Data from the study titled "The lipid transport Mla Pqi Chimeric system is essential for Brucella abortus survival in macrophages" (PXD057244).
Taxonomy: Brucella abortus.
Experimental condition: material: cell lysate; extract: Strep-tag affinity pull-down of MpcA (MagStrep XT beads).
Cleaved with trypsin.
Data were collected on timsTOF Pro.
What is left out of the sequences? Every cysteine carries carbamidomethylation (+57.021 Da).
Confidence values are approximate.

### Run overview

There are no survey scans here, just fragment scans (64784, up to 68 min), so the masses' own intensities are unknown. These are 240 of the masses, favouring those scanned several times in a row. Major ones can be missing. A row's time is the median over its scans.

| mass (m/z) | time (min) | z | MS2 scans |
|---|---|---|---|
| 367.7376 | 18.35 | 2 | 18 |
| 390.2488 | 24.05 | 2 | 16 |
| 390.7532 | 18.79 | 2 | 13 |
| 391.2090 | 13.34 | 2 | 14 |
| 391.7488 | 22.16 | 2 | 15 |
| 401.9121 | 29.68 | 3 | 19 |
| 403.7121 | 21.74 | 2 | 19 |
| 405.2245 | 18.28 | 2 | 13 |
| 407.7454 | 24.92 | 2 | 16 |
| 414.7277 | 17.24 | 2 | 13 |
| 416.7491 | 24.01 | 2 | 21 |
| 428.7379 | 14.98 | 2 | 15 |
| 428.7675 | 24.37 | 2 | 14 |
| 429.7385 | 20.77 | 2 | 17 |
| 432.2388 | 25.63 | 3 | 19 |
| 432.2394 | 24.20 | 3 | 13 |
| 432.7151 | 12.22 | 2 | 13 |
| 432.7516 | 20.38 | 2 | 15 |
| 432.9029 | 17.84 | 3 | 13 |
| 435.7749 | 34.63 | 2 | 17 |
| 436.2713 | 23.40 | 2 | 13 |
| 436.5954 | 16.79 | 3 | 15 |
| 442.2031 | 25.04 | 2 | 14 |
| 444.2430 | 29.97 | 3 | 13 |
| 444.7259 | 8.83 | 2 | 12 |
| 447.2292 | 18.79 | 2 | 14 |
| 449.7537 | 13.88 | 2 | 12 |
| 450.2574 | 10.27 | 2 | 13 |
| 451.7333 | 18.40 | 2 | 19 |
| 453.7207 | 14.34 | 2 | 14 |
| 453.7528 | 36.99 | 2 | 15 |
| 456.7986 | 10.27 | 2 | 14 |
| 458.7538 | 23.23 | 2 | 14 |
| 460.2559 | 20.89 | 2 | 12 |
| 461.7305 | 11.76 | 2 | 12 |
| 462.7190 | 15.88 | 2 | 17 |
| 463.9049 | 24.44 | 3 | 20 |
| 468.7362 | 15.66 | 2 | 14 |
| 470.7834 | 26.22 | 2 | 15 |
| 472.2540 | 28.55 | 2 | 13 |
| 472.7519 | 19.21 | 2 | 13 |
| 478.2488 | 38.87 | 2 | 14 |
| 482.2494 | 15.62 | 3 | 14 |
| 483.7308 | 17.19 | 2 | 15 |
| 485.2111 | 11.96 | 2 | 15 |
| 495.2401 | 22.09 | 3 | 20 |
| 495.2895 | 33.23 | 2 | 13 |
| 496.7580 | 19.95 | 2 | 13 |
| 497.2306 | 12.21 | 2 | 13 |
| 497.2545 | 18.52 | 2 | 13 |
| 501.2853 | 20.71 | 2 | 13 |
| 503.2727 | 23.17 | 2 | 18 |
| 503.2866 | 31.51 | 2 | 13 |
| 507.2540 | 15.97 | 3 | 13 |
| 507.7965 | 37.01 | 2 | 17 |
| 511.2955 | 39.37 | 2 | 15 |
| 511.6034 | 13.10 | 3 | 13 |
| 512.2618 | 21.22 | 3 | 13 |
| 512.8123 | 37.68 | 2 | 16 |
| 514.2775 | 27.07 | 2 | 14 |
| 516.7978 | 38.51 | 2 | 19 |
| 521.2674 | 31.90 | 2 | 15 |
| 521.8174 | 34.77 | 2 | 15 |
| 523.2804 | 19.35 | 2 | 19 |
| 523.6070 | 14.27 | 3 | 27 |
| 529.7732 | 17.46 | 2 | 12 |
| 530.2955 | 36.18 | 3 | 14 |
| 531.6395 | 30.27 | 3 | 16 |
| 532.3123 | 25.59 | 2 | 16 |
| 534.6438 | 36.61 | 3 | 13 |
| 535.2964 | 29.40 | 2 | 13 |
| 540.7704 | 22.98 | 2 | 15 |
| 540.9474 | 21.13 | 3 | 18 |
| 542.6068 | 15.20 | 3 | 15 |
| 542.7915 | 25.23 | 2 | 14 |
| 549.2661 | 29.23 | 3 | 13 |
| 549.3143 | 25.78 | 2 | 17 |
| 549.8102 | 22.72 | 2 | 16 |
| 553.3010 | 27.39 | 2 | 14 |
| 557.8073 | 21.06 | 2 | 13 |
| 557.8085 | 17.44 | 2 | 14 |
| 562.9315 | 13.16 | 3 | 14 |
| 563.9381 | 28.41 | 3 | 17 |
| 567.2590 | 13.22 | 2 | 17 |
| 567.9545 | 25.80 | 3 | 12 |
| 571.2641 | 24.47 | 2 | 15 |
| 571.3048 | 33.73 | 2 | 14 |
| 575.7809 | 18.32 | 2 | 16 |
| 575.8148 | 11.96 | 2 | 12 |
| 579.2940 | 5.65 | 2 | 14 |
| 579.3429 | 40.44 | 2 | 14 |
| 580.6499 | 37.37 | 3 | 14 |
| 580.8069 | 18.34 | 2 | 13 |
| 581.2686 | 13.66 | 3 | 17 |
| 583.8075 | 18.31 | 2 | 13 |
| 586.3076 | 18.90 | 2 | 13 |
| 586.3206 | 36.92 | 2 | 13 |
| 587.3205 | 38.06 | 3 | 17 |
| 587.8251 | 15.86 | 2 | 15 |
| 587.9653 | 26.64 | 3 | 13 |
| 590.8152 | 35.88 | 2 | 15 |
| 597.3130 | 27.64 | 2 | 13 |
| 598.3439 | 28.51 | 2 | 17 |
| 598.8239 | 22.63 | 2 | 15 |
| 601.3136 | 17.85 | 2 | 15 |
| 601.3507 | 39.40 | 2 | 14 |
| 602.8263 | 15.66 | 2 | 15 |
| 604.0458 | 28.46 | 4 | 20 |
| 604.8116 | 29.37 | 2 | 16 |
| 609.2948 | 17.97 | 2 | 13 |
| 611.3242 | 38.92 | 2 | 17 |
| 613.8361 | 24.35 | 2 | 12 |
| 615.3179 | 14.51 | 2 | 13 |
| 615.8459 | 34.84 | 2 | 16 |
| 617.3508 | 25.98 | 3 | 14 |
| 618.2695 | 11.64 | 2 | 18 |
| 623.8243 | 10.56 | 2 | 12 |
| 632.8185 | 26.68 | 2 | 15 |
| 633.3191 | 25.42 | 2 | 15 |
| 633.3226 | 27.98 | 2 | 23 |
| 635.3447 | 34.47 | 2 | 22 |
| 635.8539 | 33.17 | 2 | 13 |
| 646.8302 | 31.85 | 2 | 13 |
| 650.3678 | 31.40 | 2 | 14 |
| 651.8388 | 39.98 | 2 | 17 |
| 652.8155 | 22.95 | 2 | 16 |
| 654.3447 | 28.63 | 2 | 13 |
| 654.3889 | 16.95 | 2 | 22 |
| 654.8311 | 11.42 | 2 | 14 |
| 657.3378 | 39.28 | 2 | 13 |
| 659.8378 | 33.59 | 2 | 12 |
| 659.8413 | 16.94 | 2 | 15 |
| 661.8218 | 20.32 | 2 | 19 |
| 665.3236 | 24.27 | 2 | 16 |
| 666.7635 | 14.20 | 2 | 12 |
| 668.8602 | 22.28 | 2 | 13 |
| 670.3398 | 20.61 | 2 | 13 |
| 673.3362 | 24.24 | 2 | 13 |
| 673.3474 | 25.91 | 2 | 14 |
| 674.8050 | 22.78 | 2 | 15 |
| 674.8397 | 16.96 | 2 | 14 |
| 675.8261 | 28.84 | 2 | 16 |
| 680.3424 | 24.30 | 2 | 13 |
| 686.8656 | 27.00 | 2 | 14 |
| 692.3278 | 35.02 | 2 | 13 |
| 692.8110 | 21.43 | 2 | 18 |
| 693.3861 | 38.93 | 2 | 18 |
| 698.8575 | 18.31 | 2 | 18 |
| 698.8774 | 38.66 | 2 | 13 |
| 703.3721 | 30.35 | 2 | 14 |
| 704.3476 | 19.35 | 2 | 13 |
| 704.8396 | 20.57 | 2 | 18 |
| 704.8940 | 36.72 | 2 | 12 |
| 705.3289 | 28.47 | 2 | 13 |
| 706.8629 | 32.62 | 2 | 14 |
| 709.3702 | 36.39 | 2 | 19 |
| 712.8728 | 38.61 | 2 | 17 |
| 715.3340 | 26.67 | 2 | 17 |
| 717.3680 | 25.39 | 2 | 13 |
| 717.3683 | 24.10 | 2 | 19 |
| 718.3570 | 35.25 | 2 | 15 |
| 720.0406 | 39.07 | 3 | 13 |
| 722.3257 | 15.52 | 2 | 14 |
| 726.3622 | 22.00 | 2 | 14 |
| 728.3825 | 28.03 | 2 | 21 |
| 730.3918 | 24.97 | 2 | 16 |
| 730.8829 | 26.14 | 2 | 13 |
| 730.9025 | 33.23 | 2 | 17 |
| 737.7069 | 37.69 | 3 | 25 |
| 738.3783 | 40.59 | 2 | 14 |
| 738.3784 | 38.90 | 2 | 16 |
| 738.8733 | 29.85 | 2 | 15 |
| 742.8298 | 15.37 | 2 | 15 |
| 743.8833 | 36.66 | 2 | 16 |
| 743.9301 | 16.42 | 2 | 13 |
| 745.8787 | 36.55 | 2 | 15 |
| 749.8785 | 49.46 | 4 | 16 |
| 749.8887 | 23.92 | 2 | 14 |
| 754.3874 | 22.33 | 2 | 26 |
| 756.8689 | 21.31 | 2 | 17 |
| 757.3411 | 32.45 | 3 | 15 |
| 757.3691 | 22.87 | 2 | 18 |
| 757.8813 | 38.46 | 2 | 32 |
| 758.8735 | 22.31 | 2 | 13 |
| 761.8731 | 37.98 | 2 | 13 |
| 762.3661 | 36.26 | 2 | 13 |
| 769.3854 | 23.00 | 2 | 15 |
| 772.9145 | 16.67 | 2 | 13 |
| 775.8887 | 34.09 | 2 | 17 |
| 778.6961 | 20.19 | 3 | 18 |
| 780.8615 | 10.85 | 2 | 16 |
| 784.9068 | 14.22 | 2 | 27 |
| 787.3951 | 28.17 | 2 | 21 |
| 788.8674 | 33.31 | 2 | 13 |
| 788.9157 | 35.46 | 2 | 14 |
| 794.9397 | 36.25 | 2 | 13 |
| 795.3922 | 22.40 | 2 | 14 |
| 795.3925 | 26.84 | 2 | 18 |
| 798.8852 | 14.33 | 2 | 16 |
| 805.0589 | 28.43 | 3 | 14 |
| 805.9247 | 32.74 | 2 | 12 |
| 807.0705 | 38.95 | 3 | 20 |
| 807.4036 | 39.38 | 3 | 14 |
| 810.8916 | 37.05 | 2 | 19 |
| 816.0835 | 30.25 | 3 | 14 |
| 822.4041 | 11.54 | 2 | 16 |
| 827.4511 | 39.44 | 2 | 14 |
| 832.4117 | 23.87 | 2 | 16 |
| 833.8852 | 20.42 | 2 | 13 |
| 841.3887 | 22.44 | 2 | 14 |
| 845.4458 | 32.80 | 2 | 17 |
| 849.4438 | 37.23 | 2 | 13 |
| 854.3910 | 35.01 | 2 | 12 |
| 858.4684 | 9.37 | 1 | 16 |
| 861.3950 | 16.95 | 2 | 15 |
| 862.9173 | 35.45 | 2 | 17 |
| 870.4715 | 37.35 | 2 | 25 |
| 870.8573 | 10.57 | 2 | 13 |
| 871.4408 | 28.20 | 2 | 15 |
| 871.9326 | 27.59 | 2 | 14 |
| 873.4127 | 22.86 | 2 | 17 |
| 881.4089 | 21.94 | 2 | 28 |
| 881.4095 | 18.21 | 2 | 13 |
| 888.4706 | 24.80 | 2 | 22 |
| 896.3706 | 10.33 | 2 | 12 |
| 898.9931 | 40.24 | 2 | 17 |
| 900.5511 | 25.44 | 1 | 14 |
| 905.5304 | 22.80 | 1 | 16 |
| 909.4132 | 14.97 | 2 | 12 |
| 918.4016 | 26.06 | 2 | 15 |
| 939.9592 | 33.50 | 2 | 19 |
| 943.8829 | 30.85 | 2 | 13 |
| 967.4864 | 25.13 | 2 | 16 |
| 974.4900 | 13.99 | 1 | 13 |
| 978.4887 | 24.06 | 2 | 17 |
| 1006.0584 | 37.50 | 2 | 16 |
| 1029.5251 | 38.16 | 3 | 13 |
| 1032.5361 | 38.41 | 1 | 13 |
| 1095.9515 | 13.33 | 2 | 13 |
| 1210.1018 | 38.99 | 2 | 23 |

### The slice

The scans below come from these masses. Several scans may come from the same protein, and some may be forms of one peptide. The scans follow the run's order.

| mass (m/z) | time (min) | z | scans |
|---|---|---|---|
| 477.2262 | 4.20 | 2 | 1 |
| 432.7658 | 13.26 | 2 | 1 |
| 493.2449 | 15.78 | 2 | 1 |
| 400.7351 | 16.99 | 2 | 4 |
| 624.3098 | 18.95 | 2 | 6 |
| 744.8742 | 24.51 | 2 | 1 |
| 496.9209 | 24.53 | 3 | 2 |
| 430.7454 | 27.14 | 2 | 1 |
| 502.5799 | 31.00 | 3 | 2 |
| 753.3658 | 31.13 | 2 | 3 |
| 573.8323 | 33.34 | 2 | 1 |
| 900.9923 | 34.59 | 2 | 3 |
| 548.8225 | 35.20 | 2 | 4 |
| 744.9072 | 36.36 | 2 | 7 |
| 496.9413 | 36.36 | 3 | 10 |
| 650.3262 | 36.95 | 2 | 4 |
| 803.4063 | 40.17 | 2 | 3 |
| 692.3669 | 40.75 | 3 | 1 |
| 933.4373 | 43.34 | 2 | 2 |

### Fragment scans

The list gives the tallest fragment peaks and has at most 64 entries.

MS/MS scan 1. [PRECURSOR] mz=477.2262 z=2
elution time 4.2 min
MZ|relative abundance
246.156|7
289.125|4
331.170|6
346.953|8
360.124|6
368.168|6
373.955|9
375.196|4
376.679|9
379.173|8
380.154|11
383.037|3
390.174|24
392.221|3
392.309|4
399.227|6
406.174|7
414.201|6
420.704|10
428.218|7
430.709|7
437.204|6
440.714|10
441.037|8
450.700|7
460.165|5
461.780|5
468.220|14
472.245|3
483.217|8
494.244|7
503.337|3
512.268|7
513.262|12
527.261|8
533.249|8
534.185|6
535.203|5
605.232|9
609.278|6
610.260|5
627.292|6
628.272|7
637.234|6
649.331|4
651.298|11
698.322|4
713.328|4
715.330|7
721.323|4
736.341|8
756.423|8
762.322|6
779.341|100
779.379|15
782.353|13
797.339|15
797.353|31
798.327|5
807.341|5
Annotation: none made
Interpretation: none found

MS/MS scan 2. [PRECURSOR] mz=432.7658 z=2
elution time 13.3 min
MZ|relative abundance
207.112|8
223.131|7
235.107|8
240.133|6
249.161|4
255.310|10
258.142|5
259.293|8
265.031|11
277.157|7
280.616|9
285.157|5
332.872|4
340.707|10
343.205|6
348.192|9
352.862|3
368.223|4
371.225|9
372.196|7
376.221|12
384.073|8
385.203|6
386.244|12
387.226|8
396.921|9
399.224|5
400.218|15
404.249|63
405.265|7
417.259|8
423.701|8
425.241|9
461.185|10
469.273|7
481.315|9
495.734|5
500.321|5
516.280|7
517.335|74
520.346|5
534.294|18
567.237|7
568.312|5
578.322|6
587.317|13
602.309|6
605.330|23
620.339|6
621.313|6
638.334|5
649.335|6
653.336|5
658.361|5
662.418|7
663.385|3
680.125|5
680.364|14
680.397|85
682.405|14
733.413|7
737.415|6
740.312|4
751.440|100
Annotation:
- 207.112: int AY-CO
- 235.107: int AY
- 249.161: int YI-CO
- 258.142: y2-H2O+
- 277.157: int YI
- 340.707: y5++
- 348.192: b3+
- 376.221: y6++
- 386.244: y3-H2O+
- 387.226: y3-NH3+
- 404.249: y3+
- 517.335: y4+
- 534.294: int YIKE
- 680.397: y5+
- 751.440: y6+
Interpretation: LAYIKEK [90%]
Source protein: Ubiquinone biosynthesis O-methyltransferase (ubiG, Q2YLN5)

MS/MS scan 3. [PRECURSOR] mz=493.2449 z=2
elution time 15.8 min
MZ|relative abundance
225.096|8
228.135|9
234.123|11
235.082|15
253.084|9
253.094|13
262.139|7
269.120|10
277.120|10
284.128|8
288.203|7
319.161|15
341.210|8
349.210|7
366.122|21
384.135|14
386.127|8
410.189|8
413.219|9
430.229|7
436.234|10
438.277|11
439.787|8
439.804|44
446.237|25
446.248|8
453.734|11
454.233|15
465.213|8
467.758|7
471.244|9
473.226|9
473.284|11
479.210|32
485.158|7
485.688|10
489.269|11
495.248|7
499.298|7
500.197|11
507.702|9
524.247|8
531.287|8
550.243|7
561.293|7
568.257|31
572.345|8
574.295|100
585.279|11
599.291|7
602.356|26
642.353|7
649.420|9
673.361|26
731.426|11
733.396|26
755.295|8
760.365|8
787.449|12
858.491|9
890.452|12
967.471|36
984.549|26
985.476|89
Annotation:
- 225.096: a2+
- 228.135: int AVG
- 235.082: b2-H2O+
- 253.094: b2+
- 262.139: y2+
- 319.161: y3+
- 366.122: b3-H2O+
- 384.135: b3+
- 479.210: b4-H2O+
- 489.269: y5+
- 550.243: b5-H2O+
- 568.257: b5+
- 602.356: y6+
- 733.396: y7+
- 985.476: p+
Interpretation: DHMLAVGDK [99%]
Source protein: Hydrolase, alpha/beta hydrolase fold family (BruAb1_1266, Q57CN0)

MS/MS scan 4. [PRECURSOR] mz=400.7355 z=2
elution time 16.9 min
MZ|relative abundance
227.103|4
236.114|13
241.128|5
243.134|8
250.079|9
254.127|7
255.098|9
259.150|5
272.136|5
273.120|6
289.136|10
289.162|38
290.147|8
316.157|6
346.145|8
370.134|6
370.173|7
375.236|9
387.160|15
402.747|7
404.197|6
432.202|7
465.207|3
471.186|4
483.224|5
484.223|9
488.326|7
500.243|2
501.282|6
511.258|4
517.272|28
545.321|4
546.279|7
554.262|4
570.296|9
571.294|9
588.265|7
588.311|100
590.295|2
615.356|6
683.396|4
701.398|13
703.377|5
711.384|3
Annotation:
- 272.136: y2-NH3+
- 289.162: y2+
- 387.160: y3-NH3+
- 500.243: y4-NH3+
- 517.272: y4+
- 570.296: y5-H2O+
- 571.294: y5-NH3+
- 588.311: y5+
- 683.396: y6-H2O+
- 701.398: y6+
Interpretation: VIAIDNR [99%]
Source protein: Hydrolase, alpha/beta hydrolase fold family (BruAb1_1266, Q57CN0)

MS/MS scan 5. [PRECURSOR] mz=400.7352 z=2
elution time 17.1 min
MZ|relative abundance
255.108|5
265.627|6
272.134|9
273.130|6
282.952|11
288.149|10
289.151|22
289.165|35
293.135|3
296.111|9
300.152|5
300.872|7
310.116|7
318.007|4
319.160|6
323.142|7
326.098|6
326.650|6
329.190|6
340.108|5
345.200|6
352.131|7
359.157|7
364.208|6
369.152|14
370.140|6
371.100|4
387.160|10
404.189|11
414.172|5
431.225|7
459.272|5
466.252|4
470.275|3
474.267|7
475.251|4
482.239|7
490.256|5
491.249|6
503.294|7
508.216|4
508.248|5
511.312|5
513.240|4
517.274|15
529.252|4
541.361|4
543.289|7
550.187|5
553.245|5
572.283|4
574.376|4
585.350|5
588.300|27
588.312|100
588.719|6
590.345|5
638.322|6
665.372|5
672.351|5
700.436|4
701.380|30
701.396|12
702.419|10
The same precursor as scan 4 and at about the same time. Recurring here: scan 4's y2+, y4+, y5+ and y6+.
Annotation:
- 272.134: y2-NH3+
- 289.165: y2+
- 387.160: y3-NH3+
- 404.189: y3+
- 517.274: y4+
- 588.312: y5+
- 701.396: y6+
Interpretation: VIAIDNR [99%]
Source protein: Hydrolase, alpha/beta hydrolase fold family (BruAb1_1266, Q57CN0)

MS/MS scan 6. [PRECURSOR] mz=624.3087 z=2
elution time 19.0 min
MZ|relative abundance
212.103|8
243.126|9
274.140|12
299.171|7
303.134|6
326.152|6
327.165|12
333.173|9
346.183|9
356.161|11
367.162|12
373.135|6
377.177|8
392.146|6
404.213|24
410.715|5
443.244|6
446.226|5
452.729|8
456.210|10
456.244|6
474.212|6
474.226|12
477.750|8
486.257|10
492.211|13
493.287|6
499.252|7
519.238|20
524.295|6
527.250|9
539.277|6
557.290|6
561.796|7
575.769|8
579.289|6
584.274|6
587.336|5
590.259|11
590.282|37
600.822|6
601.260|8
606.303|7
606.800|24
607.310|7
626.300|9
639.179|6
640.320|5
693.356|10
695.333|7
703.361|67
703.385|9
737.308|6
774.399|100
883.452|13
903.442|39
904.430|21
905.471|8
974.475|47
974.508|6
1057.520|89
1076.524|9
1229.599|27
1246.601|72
Annotation:
- 274.140: b3+
- 327.165: b4-H2O+
- 333.173: y3+
- 373.135: int DAGE
- 404.213: y4+
- 446.226: a5+
- 456.210: b5-H2O+
- 474.226: b5+
- 519.238: y5+
- 527.250: b6-H2O+
- 590.282: y6+
- 640.320: b7-H2O+
- 703.361: y7+
- 774.399: y8+
- 903.442: y9+
- 974.475: y10+
- 1057.520: y11-H2O+
Interpretation: ATTAEALADAGEK [99%]
Source protein: Ubiquinone biosynthesis O-methyltransferase (ubiG, Q2YLN5)

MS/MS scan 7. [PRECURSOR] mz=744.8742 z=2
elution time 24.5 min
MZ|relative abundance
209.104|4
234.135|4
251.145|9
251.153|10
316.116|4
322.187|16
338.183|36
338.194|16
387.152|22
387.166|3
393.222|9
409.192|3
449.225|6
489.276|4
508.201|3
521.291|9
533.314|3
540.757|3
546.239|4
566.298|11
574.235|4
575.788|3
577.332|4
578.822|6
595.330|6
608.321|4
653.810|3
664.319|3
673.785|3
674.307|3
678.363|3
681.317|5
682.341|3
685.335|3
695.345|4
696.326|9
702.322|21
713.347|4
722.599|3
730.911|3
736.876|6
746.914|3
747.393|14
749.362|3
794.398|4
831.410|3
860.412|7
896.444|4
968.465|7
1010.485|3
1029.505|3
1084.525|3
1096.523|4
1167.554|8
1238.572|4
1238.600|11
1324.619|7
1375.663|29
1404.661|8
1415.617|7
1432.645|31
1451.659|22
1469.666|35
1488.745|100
Annotation:
- 251.153: b2+
- 322.187: b3+
- 338.183: y2+
- 393.222: b4+
- 521.291: b5+
- 566.298: y4+
- 608.321: b6+
- 681.317: y5+
- 695.345: b7+
- 794.398: y6+
- 968.465: y8+
- 1096.523: y9+
- 1167.554: y10+
- 1238.600: y11+
- 1375.663: y12+
- 1488.745: p+
Interpretation: IHAAQSSLDIDYR [99%]
Source protein: Ubiquinone biosynthesis O-methyltransferase (ubiG, Q2YLN5)

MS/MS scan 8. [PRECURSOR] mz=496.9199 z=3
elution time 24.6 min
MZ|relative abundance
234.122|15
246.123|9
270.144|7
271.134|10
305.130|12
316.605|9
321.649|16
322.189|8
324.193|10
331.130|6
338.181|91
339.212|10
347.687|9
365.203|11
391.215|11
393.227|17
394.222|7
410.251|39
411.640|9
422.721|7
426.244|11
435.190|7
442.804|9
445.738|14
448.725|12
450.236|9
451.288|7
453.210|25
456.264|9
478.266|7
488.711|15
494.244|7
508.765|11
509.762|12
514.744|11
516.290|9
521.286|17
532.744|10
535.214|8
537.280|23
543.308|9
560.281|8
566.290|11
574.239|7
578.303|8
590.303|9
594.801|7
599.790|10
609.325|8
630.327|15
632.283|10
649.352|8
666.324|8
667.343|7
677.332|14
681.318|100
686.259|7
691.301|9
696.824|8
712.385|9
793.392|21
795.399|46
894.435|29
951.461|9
Same neutral mass as scan 7, at another charge and at about the same time. Recurring here: scan 7's b3+, b4+, b5+, y2+, y4+ and y5+.
Annotation:
- 322.189: b3+
- 338.181: y2+
- 393.227: b4+
- 453.210: y3+
- 509.762: b10-H2O++
- 521.286: b5+
- 566.290: y4+
- 590.303: b6-H2O+
- 677.332: b7-H2O+
- 681.318: y5+
Interpretation: IHAAQSSLDIDYR [99%]
Source protein: Ubiquinone biosynthesis O-methyltransferase (ubiG, Q2YLN5)

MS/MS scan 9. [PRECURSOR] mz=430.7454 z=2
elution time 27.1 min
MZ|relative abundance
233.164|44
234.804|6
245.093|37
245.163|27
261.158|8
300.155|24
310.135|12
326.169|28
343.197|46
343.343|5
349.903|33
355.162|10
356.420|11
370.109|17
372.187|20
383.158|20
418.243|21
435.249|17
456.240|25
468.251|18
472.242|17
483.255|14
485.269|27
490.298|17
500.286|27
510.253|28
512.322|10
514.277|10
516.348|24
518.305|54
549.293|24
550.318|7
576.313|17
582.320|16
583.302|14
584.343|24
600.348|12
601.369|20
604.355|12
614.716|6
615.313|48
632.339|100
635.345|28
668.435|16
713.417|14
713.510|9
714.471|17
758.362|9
Annotation:
- 233.164: a2+
- 261.158: b2+
- 326.169: y3-NH3+
- 343.197: y3+
- 372.187: int KEN
- 472.242: y4+
- 485.269: int LKEN
- 490.298: a4+
- 500.286: b4-H2O+
- 518.305: b4+
- 582.320: y5-H2O+
- 583.302: y5-NH3+
- 615.313: b5-NH3+
- 632.339: b5+
- 713.417: y6+
Interpretation: FLKENPL [99%]
Source protein: Hydrolase, alpha/beta hydrolase fold family (BruAb1_1266, Q57CN0)

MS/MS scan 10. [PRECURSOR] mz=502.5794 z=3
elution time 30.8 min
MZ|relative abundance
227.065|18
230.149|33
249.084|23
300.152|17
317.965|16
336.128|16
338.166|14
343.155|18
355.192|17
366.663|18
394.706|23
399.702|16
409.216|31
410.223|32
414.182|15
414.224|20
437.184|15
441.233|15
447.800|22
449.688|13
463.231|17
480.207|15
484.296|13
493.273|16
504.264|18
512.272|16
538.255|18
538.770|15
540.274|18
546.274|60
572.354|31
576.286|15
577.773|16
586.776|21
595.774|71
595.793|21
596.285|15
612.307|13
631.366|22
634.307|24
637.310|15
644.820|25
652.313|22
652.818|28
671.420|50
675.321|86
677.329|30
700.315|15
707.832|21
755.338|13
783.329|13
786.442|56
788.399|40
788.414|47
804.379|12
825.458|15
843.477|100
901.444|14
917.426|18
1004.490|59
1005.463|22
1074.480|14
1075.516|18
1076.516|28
Annotation:
- 300.152: int IDA
- 338.166: y5++
- 394.706: y6++
- 409.216: y3+
- 538.255: y9++
- 546.274: y4+
- 586.776: y10-H2O++
- 595.774: y10++
- 652.313: y11++
- 652.818: y11++ M+1
- 675.321: y5+
- 700.315: b7-H2O+
- 788.399: y6+
- 1004.490: y8+
- 1075.516: y9+
Interpretation: TTIDASEIEHFSR [99%]
Source protein: Ubiquinone biosynthesis O-methyltransferase (ubiG, Q2YLN5)

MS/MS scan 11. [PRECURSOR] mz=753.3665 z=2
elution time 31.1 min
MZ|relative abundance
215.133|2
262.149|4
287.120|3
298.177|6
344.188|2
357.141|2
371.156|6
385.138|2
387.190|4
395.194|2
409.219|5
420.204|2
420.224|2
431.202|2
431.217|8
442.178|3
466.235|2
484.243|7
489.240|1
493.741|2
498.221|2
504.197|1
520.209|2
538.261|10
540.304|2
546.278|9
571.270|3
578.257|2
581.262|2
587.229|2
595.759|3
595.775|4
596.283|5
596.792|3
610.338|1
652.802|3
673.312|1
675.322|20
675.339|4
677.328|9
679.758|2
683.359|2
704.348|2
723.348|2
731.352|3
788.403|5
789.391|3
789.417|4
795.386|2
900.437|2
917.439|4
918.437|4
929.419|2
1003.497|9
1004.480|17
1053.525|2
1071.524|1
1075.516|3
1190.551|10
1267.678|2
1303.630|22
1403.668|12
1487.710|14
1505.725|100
Same neutral mass as scan 10, at another charge and at about the same time. Shared peaks include that scan's y3+, y4+, y5+, y6+, y8+, y9+, y9++ and y10++.
Annotation:
- 262.149: y2+
- 298.177: b3-H2O+
- 387.190: int IDAS
- 409.219: y3+
- 431.217: b4+
- 484.243: b5-H2O+
- 493.741: y8-H2O++
- 538.261: y9++
- 546.278: y4+
- 571.270: b6-H2O+
- 595.775: y10++
- 675.322: y5+
- 788.403: y6+
- 917.439: y7+
- 918.437: y7+ M+1
- 1004.480: y8+
- 1075.516: y9+
- 1190.551: y10+
- 1303.630: y11+
- 1505.725: p+
Interpretation: TTIDASEIEHFSR [99%]
Source protein: Ubiquinone biosynthesis O-methyltransferase (ubiG, Q2YLN5)

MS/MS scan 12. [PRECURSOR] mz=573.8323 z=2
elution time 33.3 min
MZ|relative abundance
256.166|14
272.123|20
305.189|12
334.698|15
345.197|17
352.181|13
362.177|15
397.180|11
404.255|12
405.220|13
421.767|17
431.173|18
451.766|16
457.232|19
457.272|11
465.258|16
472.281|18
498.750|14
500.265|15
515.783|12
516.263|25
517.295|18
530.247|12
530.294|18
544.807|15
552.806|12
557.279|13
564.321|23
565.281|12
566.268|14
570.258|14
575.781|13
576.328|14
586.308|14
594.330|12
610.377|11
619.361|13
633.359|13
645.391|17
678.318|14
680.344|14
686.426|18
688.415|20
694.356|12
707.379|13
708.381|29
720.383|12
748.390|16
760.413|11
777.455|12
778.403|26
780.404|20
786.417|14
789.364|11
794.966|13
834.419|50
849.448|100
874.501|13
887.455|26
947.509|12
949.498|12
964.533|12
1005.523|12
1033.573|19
Annotation:
- 517.295: y10++
- 707.379: y6+
- 760.413: y7-H2O+
- 778.403: y7+
- 849.448: y8+
- 1033.573: y10+
Interpretation: IALAACVITSK [75%]; else something unlisted [25%]
Source protein: Hydrolase, alpha/beta hydrolase fold family (BruAb1_1266, Q57CN0), if the peptide is right

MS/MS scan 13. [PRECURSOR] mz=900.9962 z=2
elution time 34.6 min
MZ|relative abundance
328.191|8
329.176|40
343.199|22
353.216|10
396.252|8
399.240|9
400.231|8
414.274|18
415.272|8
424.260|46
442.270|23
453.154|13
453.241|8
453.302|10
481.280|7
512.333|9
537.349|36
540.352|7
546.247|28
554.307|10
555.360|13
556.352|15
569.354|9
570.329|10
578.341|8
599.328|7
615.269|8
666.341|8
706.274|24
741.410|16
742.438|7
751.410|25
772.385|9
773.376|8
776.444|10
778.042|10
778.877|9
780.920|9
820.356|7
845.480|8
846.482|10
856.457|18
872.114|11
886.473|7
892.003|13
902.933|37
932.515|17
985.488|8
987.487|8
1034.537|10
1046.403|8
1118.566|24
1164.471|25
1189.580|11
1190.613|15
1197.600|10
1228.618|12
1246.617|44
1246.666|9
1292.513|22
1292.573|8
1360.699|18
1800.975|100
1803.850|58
Annotation:
- 343.199: b4+
- 414.274: a5+
- 424.260: b5-H2O+
- 442.270: b5+
- 537.349: b6-H2O+
- 555.360: b6+
- 845.480: y8+
- 892.003: p-H2O++
- 932.515: y9+
- 1118.566: y11+
- 1228.618: y13-H2O+
- 1246.617: y13+
- 1800.975: p+
Interpretation: LGATVIGADASATNIEVAK [90%]
Source protein: Ubiquinone biosynthesis O-methyltransferase (ubiG, Q2YLN5)

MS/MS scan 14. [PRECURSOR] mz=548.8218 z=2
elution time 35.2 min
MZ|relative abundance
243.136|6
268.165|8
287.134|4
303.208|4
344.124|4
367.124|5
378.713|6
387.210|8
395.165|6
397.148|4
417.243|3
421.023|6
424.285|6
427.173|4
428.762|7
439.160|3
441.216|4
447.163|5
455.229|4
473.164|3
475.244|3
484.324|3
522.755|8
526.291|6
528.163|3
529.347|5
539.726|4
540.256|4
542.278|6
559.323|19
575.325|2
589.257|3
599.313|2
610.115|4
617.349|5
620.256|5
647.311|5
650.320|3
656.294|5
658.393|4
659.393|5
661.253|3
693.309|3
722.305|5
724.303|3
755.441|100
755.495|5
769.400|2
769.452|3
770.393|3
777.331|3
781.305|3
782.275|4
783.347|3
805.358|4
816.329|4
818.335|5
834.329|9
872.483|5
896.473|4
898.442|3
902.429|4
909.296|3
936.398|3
Annotation:
- 243.136: b2+
- 268.165: int PVA
- 287.134: y2-NH3+
- 417.243: y3+
- 559.323: y5+
- 658.393: y6+
- 755.441: y7+
Interpretation: ELVPVAAIER [99%]
Source protein: Hydrolase, alpha/beta hydrolase fold family (BruAb1_1266, Q57CN0)

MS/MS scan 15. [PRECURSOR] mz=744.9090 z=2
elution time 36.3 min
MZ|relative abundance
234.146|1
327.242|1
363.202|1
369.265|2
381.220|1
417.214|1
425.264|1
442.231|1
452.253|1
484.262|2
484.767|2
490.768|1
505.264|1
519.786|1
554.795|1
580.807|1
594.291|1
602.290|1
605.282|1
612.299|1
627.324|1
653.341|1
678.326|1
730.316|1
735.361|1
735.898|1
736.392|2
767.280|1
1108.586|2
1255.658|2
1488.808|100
Annotation:
- 234.146: y2+
- 363.202: y3-H2O+
- 369.265: b3+
- 381.220: y3+
- 452.253: y4+
- 554.795: b10++
- 735.898: p-H2O++
- 736.392: p-NH3++
- 1108.586: b10+
- 1255.658: b11+
- 1488.808: p+
Interpretation: LVRPEELEAAFSK [90%]
Source protein: Ubiquinone biosynthesis O-methyltransferase (ubiG, Q2YLN5)

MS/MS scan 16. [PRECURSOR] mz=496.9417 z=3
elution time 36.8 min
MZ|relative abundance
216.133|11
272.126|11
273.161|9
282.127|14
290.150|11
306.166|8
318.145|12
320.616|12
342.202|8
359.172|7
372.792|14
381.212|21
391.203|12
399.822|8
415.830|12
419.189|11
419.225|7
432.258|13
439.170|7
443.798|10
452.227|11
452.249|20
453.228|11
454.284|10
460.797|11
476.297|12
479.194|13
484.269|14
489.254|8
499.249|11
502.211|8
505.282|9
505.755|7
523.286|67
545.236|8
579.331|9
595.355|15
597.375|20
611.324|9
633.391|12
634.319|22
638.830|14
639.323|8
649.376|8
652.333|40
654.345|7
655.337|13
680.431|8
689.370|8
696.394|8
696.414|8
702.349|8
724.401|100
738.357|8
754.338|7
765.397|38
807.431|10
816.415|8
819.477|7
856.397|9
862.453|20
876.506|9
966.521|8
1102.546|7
Annotation:
- 216.133: y2-H2O+
- 272.126: int EAA
- 290.150: int AAF
- 381.212: y3+
- 419.189: int EAAF
- 452.249: y4+
- 505.282: y5-H2O+
- 523.286: y5+
- 595.355: b5+
- 634.319: y6-H2O+
- 638.830: y11++
- 652.333: y6+
- 724.401: b6+
- 819.477: b7-H2O+
- 966.521: b8+
- 1102.546: y10-H2O+
Interpretation: LVRPEELEAAFSK [99%]
Source protein: Ubiquinone biosynthesis O-methyltransferase (ubiG, Q2YLN5)

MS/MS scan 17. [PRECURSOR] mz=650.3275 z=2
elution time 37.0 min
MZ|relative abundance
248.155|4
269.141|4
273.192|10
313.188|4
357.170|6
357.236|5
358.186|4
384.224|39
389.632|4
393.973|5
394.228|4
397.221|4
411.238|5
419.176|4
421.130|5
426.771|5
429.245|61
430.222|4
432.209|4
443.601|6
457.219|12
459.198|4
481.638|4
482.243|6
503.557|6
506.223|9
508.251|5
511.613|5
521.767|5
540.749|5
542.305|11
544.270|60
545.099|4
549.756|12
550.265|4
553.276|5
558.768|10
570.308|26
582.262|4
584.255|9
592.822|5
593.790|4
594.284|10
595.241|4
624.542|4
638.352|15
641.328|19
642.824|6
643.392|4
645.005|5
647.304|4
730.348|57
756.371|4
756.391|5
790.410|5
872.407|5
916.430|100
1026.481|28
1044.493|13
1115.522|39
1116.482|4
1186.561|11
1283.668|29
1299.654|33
Annotation:
- 357.170: y6-NH3++
- 384.224: b4+
- 429.245: y4+
- 457.219: int AAQW
- 542.305: a5+
- 544.270: y5+
- 549.756: y9-NH3++
- 553.276: b5-NH3+
- 570.308: b5+
- 593.790: y10++
- 641.328: p-H2O++
- 730.348: y6+
- 756.391: b6+
- 916.430: y7+
- 1026.481: y8-H2O+
- 1044.493: y8+
- 1115.522: y9+
- 1186.561: y10+
- 1299.654: p+
Interpretation: IAAQWWDPQGK [99%]
Source protein: Ubiquinone biosynthesis O-methyltransferase (ubiG, Q2YLN5)

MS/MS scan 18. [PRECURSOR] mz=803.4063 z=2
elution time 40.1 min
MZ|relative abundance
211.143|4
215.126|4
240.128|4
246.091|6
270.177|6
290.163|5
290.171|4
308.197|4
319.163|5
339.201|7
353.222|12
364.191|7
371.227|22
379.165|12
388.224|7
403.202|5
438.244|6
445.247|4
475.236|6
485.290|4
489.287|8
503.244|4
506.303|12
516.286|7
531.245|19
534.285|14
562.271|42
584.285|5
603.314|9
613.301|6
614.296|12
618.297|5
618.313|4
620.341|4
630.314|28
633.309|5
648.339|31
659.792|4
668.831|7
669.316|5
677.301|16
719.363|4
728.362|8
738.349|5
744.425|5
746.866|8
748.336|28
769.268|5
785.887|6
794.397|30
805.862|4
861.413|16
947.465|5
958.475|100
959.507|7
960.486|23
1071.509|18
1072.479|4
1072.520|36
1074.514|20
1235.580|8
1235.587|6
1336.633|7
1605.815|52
Annotation:
- 211.143: int PL
- 270.177: b3+
- 353.222: b4-H2O+
- 371.227: b4+
- 379.165: int TYN
- 475.236: y3+
- 516.286: b5-H2O+
- 534.285: b5+
- 562.271: y4+
- 618.297: y10++
- 620.341: a6+
- 630.314: b6-H2O+
- 648.339: b6+
- 668.831: y11++
- 677.301: y5+
- 728.362: b7-NH3+
- 738.349: y13-NH3++
- 746.866: y13++
- 748.336: y6+
- 794.397: p-H2O++
- 861.413: y7+
- 958.475: y8+
- 1072.520: y9+
- 1235.580: y10+
- 1336.633: y11+
Interpretation: LGVTYNPLADSWNR [99%]
Source protein: Ubiquinone biosynthesis O-methyltransferase (ubiG, Q2YLN5)

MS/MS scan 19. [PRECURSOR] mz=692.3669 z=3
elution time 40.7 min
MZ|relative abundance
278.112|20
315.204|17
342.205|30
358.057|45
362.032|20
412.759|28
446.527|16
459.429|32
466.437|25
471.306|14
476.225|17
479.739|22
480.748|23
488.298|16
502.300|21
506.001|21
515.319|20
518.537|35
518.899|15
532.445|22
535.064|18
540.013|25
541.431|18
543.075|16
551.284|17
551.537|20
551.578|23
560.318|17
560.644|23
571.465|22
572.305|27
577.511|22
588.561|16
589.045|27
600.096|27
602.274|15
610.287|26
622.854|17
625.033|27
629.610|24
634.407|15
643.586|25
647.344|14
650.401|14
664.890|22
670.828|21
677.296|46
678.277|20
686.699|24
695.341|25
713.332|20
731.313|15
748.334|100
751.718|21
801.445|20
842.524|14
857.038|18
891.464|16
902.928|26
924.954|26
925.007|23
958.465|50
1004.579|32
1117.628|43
Compared with scan 18, this peptide measures about 469.28 Da heavier. The peaks in common include that scan's y5+, y6+ and y8+. Shifted by that mass: that scan's b6+ to 1117.628 (b10+ here).
Annotation:
- 342.205: b3+
- 479.739: y8++
- 502.300: b9++
- 677.296: y5+
- 686.699: p-NH3+++
- 731.313: y6-NH3+
- 748.334: y6+
- 924.954: y16++
- 958.465: y8+
- 1117.628: b10+
Interpretation: LIDKLGVTYNPLADSWNR [90%]
Source protein: Ubiquinone biosynthesis O-methyltransferase (ubiG, Q2YLN5)

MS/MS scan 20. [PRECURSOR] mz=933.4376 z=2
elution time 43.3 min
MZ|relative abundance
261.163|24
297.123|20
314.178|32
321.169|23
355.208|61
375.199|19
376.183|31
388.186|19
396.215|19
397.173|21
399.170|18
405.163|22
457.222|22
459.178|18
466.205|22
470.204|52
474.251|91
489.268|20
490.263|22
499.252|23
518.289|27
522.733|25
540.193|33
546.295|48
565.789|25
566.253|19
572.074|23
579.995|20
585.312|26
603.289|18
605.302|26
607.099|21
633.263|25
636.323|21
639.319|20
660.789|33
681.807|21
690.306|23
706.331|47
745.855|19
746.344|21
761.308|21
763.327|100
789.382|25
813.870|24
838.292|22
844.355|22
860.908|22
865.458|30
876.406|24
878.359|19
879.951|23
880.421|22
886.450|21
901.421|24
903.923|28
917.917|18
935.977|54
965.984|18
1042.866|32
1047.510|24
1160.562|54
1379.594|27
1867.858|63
Annotation:
- 261.163: b2+
- 376.183: b3+
- 457.222: y4-NH3+
- 474.251: y4+
- 489.268: b4+
- 546.295: b5+
- 603.289: y5+
- 660.789: y12++
- 706.331: b6+
- 745.855: y14++
- 763.327: y6+
- 876.406: y7+
- 1160.562: y11+
Interpretation: FLDIGCGGGLLCEPMAR [99%]
Source protein: Ubiquinone biosynthesis O-methyltransferase (ubiG, Q2YLN5)

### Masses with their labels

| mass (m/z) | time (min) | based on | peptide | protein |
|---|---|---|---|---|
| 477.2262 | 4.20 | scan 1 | no label | - |
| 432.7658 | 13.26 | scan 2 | LAYIKEK | ubiG |
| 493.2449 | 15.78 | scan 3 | DHMLAVGDK | Hydrolase, alpha/beta hydrolase fold family (Q57CN0) |
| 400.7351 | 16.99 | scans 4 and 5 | VIAIDNR | Hydrolase, alpha/beta hydrolase fold family (Q57CN0) |
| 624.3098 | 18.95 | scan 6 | ATTAEALADAGEK | ubiG |
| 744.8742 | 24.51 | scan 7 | IHAAQSSLDIDYR | ubiG |
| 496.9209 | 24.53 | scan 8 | IHAAQSSLDIDYR | ubiG |
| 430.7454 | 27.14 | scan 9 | FLKENPL | Hydrolase, alpha/beta hydrolase fold family (Q57CN0) |
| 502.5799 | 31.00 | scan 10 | TTIDASEIEHFSR | ubiG |
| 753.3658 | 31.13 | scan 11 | TTIDASEIEHFSR | ubiG |
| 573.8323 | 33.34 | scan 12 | IALAACVITSK (uncertain) | Hydrolase, alpha/beta hydrolase fold family (Q57CN0), if the peptide is right |
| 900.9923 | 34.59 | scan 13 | LGATVIGADASATNIEVAK | ubiG |
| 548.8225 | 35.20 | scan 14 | ELVPVAAIER | Hydrolase, alpha/beta hydrolase fold family (Q57CN0) |
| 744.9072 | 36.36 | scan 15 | LVRPEELEAAFSK | ubiG |
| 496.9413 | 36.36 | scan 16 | LVRPEELEAAFSK | ubiG |
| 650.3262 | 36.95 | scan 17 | IAAQWWDPQGK | ubiG |
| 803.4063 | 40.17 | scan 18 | LGVTYNPLADSWNR | ubiG |
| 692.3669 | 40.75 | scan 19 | LIDKLGVTYNPLADSWNR | ubiG |
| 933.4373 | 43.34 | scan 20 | FLDIGCGGGLLCEPMAR | ubiG |

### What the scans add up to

- Scans 2, 6, 7, 8, 10, 11, 13, 15, 16, 17, 18, 19 and 20: 10 peptides of Ubiquinone biosynthesis O-methyltransferase (ubiG, Q2YLN5). These scans cover residues 7-30, 42-48, 68-129, 198-210 and 215-232 of its 248 residues.
- Scans 3, 4, 5, 9 and 14: 4 peptides of Hydrolase, alpha/beta hydrolase fold family (BruAb1_1266, Q57CN0). These scans cover residues 57-63, 186-195, 233-241 and 250-256 of its 256 residues. Scan 12 may belong here too.